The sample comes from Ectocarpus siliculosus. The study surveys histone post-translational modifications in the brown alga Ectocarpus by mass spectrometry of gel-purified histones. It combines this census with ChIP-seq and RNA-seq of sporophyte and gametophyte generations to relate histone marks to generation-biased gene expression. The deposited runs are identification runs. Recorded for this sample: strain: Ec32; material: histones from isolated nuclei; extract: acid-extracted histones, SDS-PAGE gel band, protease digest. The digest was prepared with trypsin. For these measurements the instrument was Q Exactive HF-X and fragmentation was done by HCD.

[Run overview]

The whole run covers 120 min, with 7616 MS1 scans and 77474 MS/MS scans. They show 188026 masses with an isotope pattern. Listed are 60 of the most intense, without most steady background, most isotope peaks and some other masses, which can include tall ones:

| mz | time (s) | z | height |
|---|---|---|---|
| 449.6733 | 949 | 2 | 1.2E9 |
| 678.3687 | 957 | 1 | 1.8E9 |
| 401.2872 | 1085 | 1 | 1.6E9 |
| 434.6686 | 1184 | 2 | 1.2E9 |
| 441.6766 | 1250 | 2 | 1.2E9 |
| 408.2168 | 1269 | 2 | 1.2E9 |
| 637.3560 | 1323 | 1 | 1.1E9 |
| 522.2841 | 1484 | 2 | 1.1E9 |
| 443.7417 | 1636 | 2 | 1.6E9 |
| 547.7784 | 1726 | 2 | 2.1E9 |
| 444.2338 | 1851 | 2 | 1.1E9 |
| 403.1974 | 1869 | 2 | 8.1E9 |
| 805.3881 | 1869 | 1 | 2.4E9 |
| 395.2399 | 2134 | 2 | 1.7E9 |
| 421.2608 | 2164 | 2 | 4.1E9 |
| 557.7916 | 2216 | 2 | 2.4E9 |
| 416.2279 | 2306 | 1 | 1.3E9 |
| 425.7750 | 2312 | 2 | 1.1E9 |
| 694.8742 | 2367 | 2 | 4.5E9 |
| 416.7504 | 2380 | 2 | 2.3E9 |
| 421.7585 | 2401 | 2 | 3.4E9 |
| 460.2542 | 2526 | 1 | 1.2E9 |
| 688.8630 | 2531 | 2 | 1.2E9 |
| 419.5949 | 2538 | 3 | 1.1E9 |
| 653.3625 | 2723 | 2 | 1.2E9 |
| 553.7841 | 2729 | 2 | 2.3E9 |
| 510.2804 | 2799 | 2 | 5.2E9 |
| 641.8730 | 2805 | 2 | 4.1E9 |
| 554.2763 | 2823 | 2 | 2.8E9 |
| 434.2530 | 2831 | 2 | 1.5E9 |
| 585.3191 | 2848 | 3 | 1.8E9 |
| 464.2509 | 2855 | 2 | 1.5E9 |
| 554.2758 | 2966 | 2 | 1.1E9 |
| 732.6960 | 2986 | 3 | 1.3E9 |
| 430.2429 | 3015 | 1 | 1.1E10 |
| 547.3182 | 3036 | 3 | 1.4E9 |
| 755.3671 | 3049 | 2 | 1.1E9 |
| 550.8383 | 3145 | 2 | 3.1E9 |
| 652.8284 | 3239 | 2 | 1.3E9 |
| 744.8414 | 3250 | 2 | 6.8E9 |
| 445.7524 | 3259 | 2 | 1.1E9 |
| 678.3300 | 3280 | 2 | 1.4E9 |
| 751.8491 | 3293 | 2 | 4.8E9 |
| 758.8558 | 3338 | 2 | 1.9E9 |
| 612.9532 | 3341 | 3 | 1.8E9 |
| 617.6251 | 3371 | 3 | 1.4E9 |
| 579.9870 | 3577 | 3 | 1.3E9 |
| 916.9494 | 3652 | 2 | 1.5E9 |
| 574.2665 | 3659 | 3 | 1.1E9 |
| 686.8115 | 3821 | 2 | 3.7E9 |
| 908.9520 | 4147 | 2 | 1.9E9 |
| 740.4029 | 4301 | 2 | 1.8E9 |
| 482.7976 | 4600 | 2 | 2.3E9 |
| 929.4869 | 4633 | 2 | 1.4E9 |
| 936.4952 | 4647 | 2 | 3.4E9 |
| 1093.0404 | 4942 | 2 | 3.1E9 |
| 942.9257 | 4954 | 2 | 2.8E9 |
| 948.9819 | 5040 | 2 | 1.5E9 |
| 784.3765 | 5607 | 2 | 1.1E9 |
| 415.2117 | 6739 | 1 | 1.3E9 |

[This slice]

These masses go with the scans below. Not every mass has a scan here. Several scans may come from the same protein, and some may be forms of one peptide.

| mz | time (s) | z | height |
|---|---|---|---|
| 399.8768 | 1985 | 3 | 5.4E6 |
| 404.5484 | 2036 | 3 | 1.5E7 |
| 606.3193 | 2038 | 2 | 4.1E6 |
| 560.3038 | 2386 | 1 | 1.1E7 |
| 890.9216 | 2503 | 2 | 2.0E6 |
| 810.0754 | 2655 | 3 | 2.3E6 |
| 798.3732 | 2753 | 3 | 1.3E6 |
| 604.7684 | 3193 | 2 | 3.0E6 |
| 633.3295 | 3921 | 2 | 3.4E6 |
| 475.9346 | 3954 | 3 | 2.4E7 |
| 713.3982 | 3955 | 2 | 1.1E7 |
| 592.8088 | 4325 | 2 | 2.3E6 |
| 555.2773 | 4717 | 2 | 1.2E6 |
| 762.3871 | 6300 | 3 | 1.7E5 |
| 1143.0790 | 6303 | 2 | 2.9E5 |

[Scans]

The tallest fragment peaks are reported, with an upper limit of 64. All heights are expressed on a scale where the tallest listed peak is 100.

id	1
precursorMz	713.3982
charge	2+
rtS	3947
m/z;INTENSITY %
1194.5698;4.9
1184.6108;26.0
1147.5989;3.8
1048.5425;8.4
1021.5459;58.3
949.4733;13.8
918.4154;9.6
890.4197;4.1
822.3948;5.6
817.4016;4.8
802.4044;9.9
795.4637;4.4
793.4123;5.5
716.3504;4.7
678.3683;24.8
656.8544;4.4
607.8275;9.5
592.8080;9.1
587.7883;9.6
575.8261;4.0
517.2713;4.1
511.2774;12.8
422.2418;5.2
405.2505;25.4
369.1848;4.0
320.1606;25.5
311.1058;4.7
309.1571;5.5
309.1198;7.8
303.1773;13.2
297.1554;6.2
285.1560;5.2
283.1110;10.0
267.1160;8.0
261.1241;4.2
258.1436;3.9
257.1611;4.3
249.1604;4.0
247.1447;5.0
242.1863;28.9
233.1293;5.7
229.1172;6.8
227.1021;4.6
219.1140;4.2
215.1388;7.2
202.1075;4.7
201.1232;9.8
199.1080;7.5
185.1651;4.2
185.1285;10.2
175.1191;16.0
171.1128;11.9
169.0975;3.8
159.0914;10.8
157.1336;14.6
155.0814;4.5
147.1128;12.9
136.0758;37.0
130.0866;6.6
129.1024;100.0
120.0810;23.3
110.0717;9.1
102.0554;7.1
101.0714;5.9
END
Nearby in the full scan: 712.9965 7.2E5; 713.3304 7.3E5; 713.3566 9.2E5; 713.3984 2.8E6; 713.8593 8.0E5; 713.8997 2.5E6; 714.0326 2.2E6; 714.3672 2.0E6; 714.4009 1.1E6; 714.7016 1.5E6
Assignments:
175.1191: y1
1021.5459: y8
511.2774: y8²⁺
1184.6108: y9
592.8080: y9²⁺
656.8544: y10²⁺
242.1863: b2
405.2505: b3
102.0554: Imm-E
120.0810: Imm-F
136.0758: Imm-Y
Shortlist:
* IKYPENFFVLR, probability 99%
Protein: Serine/threonine-protein phosphatase (Esi_0058_0061, D7G4T1)
Likely also present: TPWLDDKHVVFGEVVDGAR/3 at m/z 714.03, with b2 199.1080, y3 303.1773, y5 517.2713, y8 802.4044, y9 949.4733, y10 1048.5425

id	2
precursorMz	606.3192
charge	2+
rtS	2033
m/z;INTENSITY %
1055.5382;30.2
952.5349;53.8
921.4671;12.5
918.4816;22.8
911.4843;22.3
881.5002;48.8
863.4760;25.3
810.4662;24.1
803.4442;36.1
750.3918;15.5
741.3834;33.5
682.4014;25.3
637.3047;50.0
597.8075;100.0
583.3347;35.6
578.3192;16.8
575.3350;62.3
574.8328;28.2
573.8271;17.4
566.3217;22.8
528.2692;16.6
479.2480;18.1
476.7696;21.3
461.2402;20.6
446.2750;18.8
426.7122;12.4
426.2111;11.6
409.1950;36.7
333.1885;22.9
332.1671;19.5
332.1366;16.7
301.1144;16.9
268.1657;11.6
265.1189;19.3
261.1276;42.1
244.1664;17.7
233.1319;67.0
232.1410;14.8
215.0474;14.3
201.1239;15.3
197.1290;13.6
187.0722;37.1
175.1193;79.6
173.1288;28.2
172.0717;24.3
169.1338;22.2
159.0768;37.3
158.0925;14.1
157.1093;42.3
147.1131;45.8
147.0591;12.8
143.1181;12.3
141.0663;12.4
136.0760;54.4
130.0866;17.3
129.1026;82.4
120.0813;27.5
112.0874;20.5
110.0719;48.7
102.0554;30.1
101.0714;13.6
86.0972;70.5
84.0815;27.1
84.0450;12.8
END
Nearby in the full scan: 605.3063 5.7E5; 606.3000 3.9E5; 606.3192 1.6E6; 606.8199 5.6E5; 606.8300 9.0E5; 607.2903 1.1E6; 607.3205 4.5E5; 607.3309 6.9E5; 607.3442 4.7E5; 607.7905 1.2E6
Assignments:
175.1193: y1
575.3350: y4
803.4442: y6
918.4816: y7
1055.5382: y8
528.2692: y8²⁺
409.1950: b3
637.3047: b5
750.3918: b6
863.4760: b7
157.1093: y1-H2O
158.0925: y1-NH3
332.1366: y2-NH3
597.8075: p-NH3²⁺
86.0972: Imm-L/I
110.0719: Imm-H
112.0874: Imm-R-NH3
Shortlist:
* RHDLDLIC[Propionamide]R, probability 90%
Protein: Serine/threonine-protein phosphatase (Esi_0058_0061, D7G4T1)

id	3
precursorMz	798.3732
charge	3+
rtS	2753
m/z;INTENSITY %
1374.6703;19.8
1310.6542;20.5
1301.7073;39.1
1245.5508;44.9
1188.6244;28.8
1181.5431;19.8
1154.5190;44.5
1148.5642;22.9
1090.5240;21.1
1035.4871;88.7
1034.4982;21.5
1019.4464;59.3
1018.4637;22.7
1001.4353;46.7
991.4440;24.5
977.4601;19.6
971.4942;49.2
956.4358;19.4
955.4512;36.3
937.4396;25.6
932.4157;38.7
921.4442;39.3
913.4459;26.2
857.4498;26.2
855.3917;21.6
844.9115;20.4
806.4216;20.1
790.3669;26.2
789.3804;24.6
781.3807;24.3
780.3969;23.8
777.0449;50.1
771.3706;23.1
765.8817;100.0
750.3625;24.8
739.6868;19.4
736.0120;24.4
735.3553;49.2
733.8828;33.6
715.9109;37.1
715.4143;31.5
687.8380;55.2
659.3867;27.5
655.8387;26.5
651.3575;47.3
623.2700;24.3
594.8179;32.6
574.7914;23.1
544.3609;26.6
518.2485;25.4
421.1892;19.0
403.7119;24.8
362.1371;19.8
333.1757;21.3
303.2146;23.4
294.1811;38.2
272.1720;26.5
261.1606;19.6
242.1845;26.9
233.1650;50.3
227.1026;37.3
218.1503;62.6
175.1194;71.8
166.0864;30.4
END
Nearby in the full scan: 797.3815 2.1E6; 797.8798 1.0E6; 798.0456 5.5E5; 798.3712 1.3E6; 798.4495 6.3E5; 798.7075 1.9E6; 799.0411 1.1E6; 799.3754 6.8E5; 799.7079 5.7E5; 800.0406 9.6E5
Assignments:
175.1194: y1
303.2146: y2
544.3609: y4
659.3867: y5
806.4216: y6
403.7119: y6²⁺
921.4442: y7
1035.4871: y8
518.2485: y8²⁺
1148.5642: y9
574.7914: y9²⁺
1374.6703: y11
687.8380: y11²⁺
844.9115: y15²⁺
913.4459: y16²⁺
261.1606: b2
421.1892: b3
932.4157: b8
1019.4464: b9
1245.5508: b11
623.2700: b11²⁺
789.3804: y6-NH3
857.4498: y7-CH4SO
971.4942: y8-CH4SO
1018.4637: y8-NH3
655.8387: y11-CH4SO²⁺
955.4512: b9-CH4SO
1001.4353: b9-H2O
1181.5431: b11-CH4SO
233.1650: a2
991.4440: a9
777.0449: p-CH4SO³⁺
227.1026: internal PE
242.1845: internal IK
Shortlist:
* IFC[Carbamidomethyl]M[Oxidation]HGGLSPELNDM[Oxidation]DQIKR, probability 99%
Protein: Serine/threonine-protein phosphatase (Esi_0058_0061, D7G4T1)

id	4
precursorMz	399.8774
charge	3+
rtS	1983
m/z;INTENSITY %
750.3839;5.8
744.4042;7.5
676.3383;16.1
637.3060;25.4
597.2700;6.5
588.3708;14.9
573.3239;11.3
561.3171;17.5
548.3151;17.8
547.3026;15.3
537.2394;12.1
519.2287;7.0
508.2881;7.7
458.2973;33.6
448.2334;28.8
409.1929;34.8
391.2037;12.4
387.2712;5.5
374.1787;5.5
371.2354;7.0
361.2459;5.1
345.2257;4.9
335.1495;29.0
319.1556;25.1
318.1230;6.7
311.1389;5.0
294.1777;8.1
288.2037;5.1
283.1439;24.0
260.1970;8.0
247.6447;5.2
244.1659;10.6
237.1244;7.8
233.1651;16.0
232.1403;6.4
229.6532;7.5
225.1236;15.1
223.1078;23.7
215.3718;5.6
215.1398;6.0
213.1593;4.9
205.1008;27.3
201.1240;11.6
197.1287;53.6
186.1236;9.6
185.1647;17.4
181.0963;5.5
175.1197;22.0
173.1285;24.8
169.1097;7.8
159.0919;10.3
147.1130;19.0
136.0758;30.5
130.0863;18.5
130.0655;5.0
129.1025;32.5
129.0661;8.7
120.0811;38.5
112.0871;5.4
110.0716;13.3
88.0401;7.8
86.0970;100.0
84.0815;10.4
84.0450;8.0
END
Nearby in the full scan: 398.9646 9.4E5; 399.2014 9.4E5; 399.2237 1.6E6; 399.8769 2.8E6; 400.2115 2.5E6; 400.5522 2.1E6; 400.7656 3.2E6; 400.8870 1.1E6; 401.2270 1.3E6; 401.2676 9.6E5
Against scan 2, this peptide measures about 14.01 Da lighter. Shared peaks include that scan's b3, b5, b6 and y1. Shifted by that mass: that scan's y4 to 561.3171.
Assignments:
175.1197: y1
335.1495: y2
448.2334: y3
561.3171: y4
676.3383: y5
409.1929: b3
205.1008: b3²⁺
637.3060: b5
319.1556: b5²⁺
750.3839: b6
318.1230: y2-NH3
86.0970: Imm-L/I
88.0401: Imm-D
110.0716: Imm-H
112.0871: Imm-R-NH3
Shortlist:
* RHDLDLIC[Carbamidomethyl]R, probability 99%
Protein: Serine/threonine-protein phosphatase (Esi_0058_0061, D7G4T1)

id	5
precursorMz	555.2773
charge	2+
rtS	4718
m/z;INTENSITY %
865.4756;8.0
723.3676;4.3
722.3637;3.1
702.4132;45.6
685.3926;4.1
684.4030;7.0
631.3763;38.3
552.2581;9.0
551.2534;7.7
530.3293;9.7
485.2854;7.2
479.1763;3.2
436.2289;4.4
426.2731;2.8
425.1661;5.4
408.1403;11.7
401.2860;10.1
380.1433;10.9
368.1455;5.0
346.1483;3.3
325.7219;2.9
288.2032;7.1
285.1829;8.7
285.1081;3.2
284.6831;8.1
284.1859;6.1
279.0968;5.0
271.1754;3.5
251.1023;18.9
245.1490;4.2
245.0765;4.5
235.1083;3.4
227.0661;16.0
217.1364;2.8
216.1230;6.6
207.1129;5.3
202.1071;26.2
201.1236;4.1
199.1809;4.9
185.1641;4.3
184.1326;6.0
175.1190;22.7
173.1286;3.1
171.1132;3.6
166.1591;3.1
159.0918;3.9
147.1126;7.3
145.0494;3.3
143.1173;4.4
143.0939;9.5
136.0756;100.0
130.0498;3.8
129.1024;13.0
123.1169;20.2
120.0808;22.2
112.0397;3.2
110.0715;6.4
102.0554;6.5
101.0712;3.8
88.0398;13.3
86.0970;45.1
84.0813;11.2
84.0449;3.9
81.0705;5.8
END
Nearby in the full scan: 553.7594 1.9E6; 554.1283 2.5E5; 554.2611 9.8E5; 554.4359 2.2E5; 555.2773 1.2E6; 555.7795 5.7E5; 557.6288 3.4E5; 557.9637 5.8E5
Assignments:
175.1190: y1
288.2032: y2
401.2860: y3
530.3293: y4
631.3763: y5
702.4132: y6
865.4756: y7
130.0498: b1
245.0765: b2
408.1403: b3
479.1763: b4
271.1754: y2-NH3
684.4030: y6-H2O
685.3926: y6-NH3
227.0661: b2-H2O
102.0554: a1
380.1433: a3
207.1129: internal YA-CO
235.1083: internal YA
251.1023: internal DY-CO
279.0968: internal DY
84.0449: Imm-E-H2O
86.0970: Imm-L/I
88.0398: Imm-D
136.0756: Imm-Y
Shortlist:
* [Acetyl]-SDYATELLR, probability 99%
Protein: E2 ubiquitin-conjugating enzyme (Esi_0111_0059, D8LCV8)

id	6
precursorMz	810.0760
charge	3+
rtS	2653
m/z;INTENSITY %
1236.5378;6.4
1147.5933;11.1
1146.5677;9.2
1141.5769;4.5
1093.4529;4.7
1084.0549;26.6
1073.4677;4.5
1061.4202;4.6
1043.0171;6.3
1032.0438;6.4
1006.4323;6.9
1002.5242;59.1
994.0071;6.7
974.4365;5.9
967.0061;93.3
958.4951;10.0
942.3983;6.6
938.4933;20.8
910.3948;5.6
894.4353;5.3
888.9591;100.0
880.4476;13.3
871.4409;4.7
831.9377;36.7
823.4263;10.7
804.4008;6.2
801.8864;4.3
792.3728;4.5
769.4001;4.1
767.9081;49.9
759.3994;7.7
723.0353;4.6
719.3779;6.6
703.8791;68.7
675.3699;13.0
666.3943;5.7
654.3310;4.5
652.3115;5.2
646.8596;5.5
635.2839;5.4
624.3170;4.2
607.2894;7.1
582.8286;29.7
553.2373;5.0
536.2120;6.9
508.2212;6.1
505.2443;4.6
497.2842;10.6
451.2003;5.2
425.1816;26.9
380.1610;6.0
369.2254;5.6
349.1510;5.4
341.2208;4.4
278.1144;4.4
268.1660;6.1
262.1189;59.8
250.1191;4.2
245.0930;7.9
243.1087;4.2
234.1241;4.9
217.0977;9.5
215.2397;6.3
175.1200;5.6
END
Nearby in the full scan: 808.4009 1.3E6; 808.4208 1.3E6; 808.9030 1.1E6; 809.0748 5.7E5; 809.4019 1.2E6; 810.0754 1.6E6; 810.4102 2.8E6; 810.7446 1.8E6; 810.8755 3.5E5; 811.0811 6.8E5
Assignments:
175.1200: y1
369.2254: y3
666.3943: y6
582.8286: y11²⁺
646.8596: y13²⁺
675.3699: y14²⁺
703.8791: y15²⁺
767.9081: y16²⁺
831.9377: y17²⁺
888.9591: y18²⁺
938.4933: y19²⁺
967.0061: y20²⁺
1002.5242: y21²⁺
1084.0549: y22²⁺
723.0353: y22³⁺
262.1189: b2
425.1816: b3
553.2373: b5
652.3115: b6
759.3994: y16-NH3²⁺
823.4263: y17-NH3²⁺
880.4476: y18-NH3²⁺
958.4951: y20-NH3²⁺
994.0071: y21-NH3²⁺
245.0930: b2-NH3
536.2120: b5-NH3
635.2839: b6-NH3
234.1241: a2
624.3170: a6
804.4008: p-NH3³⁺
243.1087: internal NQ
250.1191: internal NY-CO
278.1144: internal NY
349.1510: internal NYA
Shortlist:
* FNYAGVNQQGGGAPGTSRPVTPPR, probability 99%
Protein: Serine/threonine-protein phosphatase (Esi_0058_0061, D7G4T1)

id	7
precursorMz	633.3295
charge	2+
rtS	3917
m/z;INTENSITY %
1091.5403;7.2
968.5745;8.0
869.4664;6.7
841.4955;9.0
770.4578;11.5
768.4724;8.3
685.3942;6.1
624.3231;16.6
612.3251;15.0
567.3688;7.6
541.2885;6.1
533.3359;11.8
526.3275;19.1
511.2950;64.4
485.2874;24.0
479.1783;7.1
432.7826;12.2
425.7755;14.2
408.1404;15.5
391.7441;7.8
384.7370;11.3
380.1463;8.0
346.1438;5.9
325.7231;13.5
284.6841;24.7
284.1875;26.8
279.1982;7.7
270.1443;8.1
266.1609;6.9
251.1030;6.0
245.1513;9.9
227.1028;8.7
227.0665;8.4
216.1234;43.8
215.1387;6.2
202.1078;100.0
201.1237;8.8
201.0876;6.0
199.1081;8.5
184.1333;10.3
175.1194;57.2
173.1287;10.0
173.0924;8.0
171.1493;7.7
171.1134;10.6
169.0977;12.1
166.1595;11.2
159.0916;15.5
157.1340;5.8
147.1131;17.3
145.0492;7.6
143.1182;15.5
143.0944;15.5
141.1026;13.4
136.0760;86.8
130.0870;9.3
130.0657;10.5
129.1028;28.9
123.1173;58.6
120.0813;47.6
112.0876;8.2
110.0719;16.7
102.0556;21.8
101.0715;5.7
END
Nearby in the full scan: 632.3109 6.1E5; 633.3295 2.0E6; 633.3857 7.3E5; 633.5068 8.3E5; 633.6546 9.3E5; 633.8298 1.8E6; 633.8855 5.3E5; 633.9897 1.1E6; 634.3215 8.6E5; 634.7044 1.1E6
Relative to scan 5, this peptide measures about 156.10 Da heavier. Recurring here: that scan's b3, b4 and y1.
Assignments:
175.1194: y1
511.2950: y8²⁺
408.1404: b3
479.1783: b4
1091.5403: b9
770.4578: y6-NH3
841.4955: y7-NH3
227.0665: b2-H2O
102.0556: a1
380.1463: a3
624.3231: p-H2O²⁺
112.0876: Imm-R-NH3
136.0760: Imm-Y
Shortlist:
* [Acetyl]-SDYATELLRR, probability 90%
Protein: E2 ubiquitin-conjugating enzyme (Esi_0111_0059, D8LCV8)
Likely also present: APTFPESVAEGTVAAWHK/3 at m/z 633.32, with y1 147.1131, b2 169.0977, b3 270.1443, y4 541.2885, y5 612.3251, y8 869.4664

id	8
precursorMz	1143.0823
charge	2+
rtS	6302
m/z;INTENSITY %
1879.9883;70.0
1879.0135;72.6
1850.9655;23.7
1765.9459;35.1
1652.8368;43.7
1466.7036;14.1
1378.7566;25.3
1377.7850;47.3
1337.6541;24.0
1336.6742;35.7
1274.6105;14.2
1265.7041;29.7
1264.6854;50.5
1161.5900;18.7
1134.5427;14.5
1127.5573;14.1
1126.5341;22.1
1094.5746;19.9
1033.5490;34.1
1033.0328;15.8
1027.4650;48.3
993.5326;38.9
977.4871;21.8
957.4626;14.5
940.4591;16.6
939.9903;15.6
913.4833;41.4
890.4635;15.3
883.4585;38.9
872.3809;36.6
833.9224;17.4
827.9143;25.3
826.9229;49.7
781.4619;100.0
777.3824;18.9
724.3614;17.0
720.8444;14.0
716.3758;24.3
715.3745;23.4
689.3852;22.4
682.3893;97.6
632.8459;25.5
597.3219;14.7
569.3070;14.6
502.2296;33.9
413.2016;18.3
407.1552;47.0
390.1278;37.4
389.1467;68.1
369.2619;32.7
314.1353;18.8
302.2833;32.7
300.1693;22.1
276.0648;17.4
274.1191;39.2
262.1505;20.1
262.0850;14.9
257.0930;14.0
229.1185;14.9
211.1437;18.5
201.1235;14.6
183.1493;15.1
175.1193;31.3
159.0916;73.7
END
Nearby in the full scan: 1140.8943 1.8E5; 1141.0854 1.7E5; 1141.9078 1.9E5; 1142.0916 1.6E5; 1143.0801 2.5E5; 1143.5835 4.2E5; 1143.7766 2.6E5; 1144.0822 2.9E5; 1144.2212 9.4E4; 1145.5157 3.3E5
Assignments:
407.1552: y3
1134.5427: y9
369.2619: b3
682.3893: b6
781.4619: b7
993.5326: b9
1094.5746: b10
1264.6854: b12
632.8459: b12²⁺
1377.7850: b13
689.3852: b13²⁺
1652.8368: b15
826.9229: b15²⁺
1765.9459: b16
883.4585: b16²⁺
1879.0135: b17
939.9903: b17²⁺
1033.0328: b18²⁺
389.1467: y3-H2O
502.2296: y4-H2O
1274.6105: y11-H2O
201.1235: internal DL-CO
229.1185: internal DL
274.1191: internal LC[Carbamidomethyl]
276.0648: internal C[Carbamidomethyl]D
300.1693: internal LW
314.1353: internal PTD
413.2016: internal PTDV
597.3219: internal PDTGLL
159.0916: Imm-W
Shortlist:
* VLRPTDVPDTGLLC[Carbamidomethyl]DLLWSD, probability 99%
Protein: Serine/threonine-protein phosphatase (Esi_0058_0061, D7G4T1)

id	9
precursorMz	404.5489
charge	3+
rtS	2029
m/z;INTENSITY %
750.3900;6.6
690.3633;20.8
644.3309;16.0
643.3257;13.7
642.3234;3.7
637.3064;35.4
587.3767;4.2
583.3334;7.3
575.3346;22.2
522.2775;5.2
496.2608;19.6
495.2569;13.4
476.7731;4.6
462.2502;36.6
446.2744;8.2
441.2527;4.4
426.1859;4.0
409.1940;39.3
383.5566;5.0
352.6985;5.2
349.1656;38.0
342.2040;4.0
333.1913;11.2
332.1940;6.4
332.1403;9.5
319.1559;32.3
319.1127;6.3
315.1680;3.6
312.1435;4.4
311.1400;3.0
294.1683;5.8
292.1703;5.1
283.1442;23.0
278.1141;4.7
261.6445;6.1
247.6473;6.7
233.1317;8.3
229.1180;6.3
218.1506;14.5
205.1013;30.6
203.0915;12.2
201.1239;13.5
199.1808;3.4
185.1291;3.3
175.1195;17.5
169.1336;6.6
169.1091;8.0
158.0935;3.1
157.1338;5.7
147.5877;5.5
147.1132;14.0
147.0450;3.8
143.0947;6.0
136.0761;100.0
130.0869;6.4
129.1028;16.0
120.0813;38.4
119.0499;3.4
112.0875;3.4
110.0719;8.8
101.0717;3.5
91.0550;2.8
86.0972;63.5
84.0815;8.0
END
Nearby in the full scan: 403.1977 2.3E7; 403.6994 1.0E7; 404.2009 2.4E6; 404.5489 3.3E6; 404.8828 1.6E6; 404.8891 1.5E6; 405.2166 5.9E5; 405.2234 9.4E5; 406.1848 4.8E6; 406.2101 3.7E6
Same neutral mass as scan 2, in a different charge state and at about the same time. The peaks in common include scan 2's b3, b5, b6, y1 and y4.
Assignments:
175.1195: y1
349.1656: y2
462.2502: y3
575.3346: y4
690.3633: y5
294.1683: b2
147.5877: b2²⁺
409.1940: b3
205.1013: b3²⁺
522.2775: b4
261.6445: b4²⁺
637.3064: b5
319.1559: b5²⁺
750.3900: b6
158.0935: y1-NH3
332.1403: y2-NH3
201.1239: internal DL-CO
229.1180: internal DL
342.2040: internal LDL
86.0972: Imm-L/I
110.0719: Imm-H
112.0875: Imm-R-NH3
Shortlist:
* RHDLDLIC[Propionamide]R, probability 90%
Protein: Serine/threonine-protein phosphatase (Esi_0058_0061, D7G4T1)

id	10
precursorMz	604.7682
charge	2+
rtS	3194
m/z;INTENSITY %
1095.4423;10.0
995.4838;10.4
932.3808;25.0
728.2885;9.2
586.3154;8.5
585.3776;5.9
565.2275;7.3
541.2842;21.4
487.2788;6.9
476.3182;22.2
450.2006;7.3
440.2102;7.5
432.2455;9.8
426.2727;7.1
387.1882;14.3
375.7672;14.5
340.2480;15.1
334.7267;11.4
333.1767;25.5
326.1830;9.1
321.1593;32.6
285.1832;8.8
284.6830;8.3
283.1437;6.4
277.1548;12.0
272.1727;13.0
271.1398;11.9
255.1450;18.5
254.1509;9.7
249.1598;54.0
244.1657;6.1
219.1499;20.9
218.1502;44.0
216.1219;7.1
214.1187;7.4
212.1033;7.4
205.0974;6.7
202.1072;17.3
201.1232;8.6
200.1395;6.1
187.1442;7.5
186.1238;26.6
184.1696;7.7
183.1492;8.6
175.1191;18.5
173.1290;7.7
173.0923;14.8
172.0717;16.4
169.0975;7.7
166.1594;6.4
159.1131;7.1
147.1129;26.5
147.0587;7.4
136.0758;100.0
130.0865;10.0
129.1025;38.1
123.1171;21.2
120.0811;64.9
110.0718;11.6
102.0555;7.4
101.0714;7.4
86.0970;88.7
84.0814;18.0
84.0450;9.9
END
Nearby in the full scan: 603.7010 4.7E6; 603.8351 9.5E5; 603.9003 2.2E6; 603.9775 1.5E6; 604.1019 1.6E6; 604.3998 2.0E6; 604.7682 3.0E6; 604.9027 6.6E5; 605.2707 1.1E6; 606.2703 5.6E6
Assignments:
147.1129: y1
321.1593: y2
450.2006: y3
565.2275: y4
728.2885: y5
932.3808: y7
1095.4423: y8
277.1548: b2
129.1025: y1-H2O
130.0865: y1-NH3
249.1598: a2
205.0974: internal GF
84.0450: Imm-E-H2O
84.0814: Imm-K-NH3
86.0970: Imm-L/I
102.0555: Imm-E
120.0811: Imm-F
136.0758: Imm-Y
Shortlist:
* IYGFYDEC[Propionamide]K, probability 75%
Protein: Serine/threonine-protein phosphatase (Esi_0058_0061, D7G4T1), if the peptide is right

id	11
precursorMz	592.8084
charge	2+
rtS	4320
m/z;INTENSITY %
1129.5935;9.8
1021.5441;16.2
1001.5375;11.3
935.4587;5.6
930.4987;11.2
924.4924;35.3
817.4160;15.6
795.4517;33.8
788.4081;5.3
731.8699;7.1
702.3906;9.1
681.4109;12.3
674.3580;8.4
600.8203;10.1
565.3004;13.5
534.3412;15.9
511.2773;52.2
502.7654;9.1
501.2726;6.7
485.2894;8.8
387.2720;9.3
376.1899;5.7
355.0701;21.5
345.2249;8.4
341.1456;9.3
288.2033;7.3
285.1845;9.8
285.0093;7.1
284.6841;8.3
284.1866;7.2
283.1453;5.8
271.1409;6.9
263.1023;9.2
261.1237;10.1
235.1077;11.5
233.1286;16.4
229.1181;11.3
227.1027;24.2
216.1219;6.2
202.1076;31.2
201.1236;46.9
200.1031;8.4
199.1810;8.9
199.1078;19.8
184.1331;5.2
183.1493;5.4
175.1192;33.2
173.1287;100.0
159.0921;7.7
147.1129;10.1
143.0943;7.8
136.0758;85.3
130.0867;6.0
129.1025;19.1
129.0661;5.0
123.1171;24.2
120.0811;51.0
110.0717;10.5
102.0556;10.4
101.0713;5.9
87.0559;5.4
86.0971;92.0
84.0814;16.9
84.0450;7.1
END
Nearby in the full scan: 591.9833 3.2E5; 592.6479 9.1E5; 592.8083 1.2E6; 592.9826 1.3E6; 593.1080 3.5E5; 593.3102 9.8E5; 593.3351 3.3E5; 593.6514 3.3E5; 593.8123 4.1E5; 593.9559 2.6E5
Against scan 1, this peptide measures about 241.18 Da lighter. Recurring here: scan 1's y1, y8 and y8²⁺.
Assignments:
175.1192: y1
288.2033: y2
387.2720: y3
534.3412: y4
681.4109: y5
795.4517: y6
924.4924: y7
1021.5441: y8
511.2773: y8²⁺
261.1237: b2
502.7654: y8-NH3²⁺
233.1286: a2
199.1078: internal PE-CO
227.1027: internal PE
341.1456: internal PEN
84.0450: Imm-E-H2O
86.0971: Imm-L/I
87.0559: Imm-N
102.0556: Imm-E
120.0811: Imm-F
136.0758: Imm-Y
Shortlist:
* YPENFFVLR, probability 99%
Protein: Serine/threonine-protein phosphatase (Esi_0058_0061, D7G4T1)

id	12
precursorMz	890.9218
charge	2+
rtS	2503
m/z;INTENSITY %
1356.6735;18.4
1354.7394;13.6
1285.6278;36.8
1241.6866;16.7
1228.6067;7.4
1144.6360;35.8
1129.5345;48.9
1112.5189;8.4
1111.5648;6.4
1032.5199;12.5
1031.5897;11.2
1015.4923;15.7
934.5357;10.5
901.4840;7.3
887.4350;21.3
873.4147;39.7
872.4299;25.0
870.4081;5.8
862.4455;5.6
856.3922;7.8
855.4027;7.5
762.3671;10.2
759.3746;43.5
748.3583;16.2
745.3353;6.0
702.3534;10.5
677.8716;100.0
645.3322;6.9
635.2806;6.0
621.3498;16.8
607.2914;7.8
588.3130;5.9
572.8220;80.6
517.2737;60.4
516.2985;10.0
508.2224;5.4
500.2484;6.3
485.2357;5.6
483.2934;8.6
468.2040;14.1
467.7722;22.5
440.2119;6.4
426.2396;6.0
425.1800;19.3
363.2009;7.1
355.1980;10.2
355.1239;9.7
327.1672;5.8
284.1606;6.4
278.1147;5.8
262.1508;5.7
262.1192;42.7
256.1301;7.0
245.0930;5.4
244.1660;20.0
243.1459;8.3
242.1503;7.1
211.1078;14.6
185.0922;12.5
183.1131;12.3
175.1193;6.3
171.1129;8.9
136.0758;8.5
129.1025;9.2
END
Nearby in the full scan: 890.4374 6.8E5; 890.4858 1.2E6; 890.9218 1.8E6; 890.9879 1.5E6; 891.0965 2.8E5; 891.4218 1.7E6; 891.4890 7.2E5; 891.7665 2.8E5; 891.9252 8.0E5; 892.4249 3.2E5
Against scan 6, the neutral mass is about 647.38 Da lighter. Recurring here: that scan's b2, b3 and y1.
Assignments:
175.1193: y1
262.1508: y2
363.2009: y3
517.2737: y5
588.3130: y6
645.3322: y7
702.3534: y8
759.3746: y9
887.4350: y10
1015.4923: y11
1129.5345: y12
1228.6067: y13
1285.6278: y14
1356.6735: y15
262.1192: b2
425.1800: b3
500.2484: y5-NH3
870.4081: y10-NH3
1112.5189: y12-NH3
245.0930: b2-NH3
635.2806: b6-NH3
256.1301: internal PGT
327.1672: internal APGT
136.0758: Imm-Y
Shortlist:
* FNYAGVNQQGGGAPGTSR, probability 99%
Protein: Serine/threonine-protein phosphatase (Esi_0058_0061, D7G4T1)

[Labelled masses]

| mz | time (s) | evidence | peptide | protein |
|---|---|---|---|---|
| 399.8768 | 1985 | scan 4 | RHDLDLIC[Carbamidomethyl]R | Serine/threonine-protein phosphatase (D7G4T1) |
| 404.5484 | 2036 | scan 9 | RHDLDLIC[Propionamide]R | Serine/threonine-protein phosphatase (D7G4T1) |
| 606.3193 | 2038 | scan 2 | RHDLDLIC[Propionamide]R | Serine/threonine-protein phosphatase (D7G4T1) |
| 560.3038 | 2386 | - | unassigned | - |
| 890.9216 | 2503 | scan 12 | FNYAGVNQQGGGAPGTSR | Serine/threonine-protein phosphatase (D7G4T1) |
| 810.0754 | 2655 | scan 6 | FNYAGVNQQGGGAPGTSRPVTPPR | Serine/threonine-protein phosphatase (D7G4T1) |
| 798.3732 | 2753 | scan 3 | IFC[Carbamidomethyl]M[Oxidation]HGGLSPELNDM[Oxidation]DQIKR | Serine/threonine-protein phosphatase (D7G4T1) |
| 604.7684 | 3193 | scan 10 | IYGFYDEC[Propionamide]K (uncertain) | Serine/threonine-protein phosphatase (D7G4T1), if the peptide is right |
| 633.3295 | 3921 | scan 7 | [Acetyl]-SDYATELLRR | E2 ubiquitin-conjugating enzyme (D8LCV8) |
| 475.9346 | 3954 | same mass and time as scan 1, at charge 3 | IKYPENFFVLR | Serine/threonine-protein phosphatase (D7G4T1) |
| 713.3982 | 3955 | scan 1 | IKYPENFFVLR | Serine/threonine-protein phosphatase (D7G4T1) |
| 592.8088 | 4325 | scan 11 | YPENFFVLR | Serine/threonine-protein phosphatase (D7G4T1) |
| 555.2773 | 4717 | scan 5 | [Acetyl]-SDYATELLR | E2 ubiquitin-conjugating enzyme (D8LCV8) |
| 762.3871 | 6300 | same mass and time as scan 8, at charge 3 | VLRPTDVPDTGLLC[Carbamidomethyl]DLLWSD | Serine/threonine-protein phosphatase (D7G4T1) |
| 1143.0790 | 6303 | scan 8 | VLRPTDVPDTGLLC[Carbamidomethyl]DLLWSD | Serine/threonine-protein phosphatase (D7G4T1) |

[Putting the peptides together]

- Scans 1, 2, 3, 4, 6, 8, 9, 11 and 12: 7 peptides of Serine/threonine-protein phosphatase (Esi_0058_0061, D7G4T1). These scans cover residues 114-124, 171-210, 240-248 and 307-330 of its 339 residues. Scan 10 may belong here too.
- Scans 5 and 7: 2 peptides of E2 ubiquitin-conjugating enzyme (Esi_0111_0059, D8LCV8). These scans cover residues 2-11 of its 167 residues.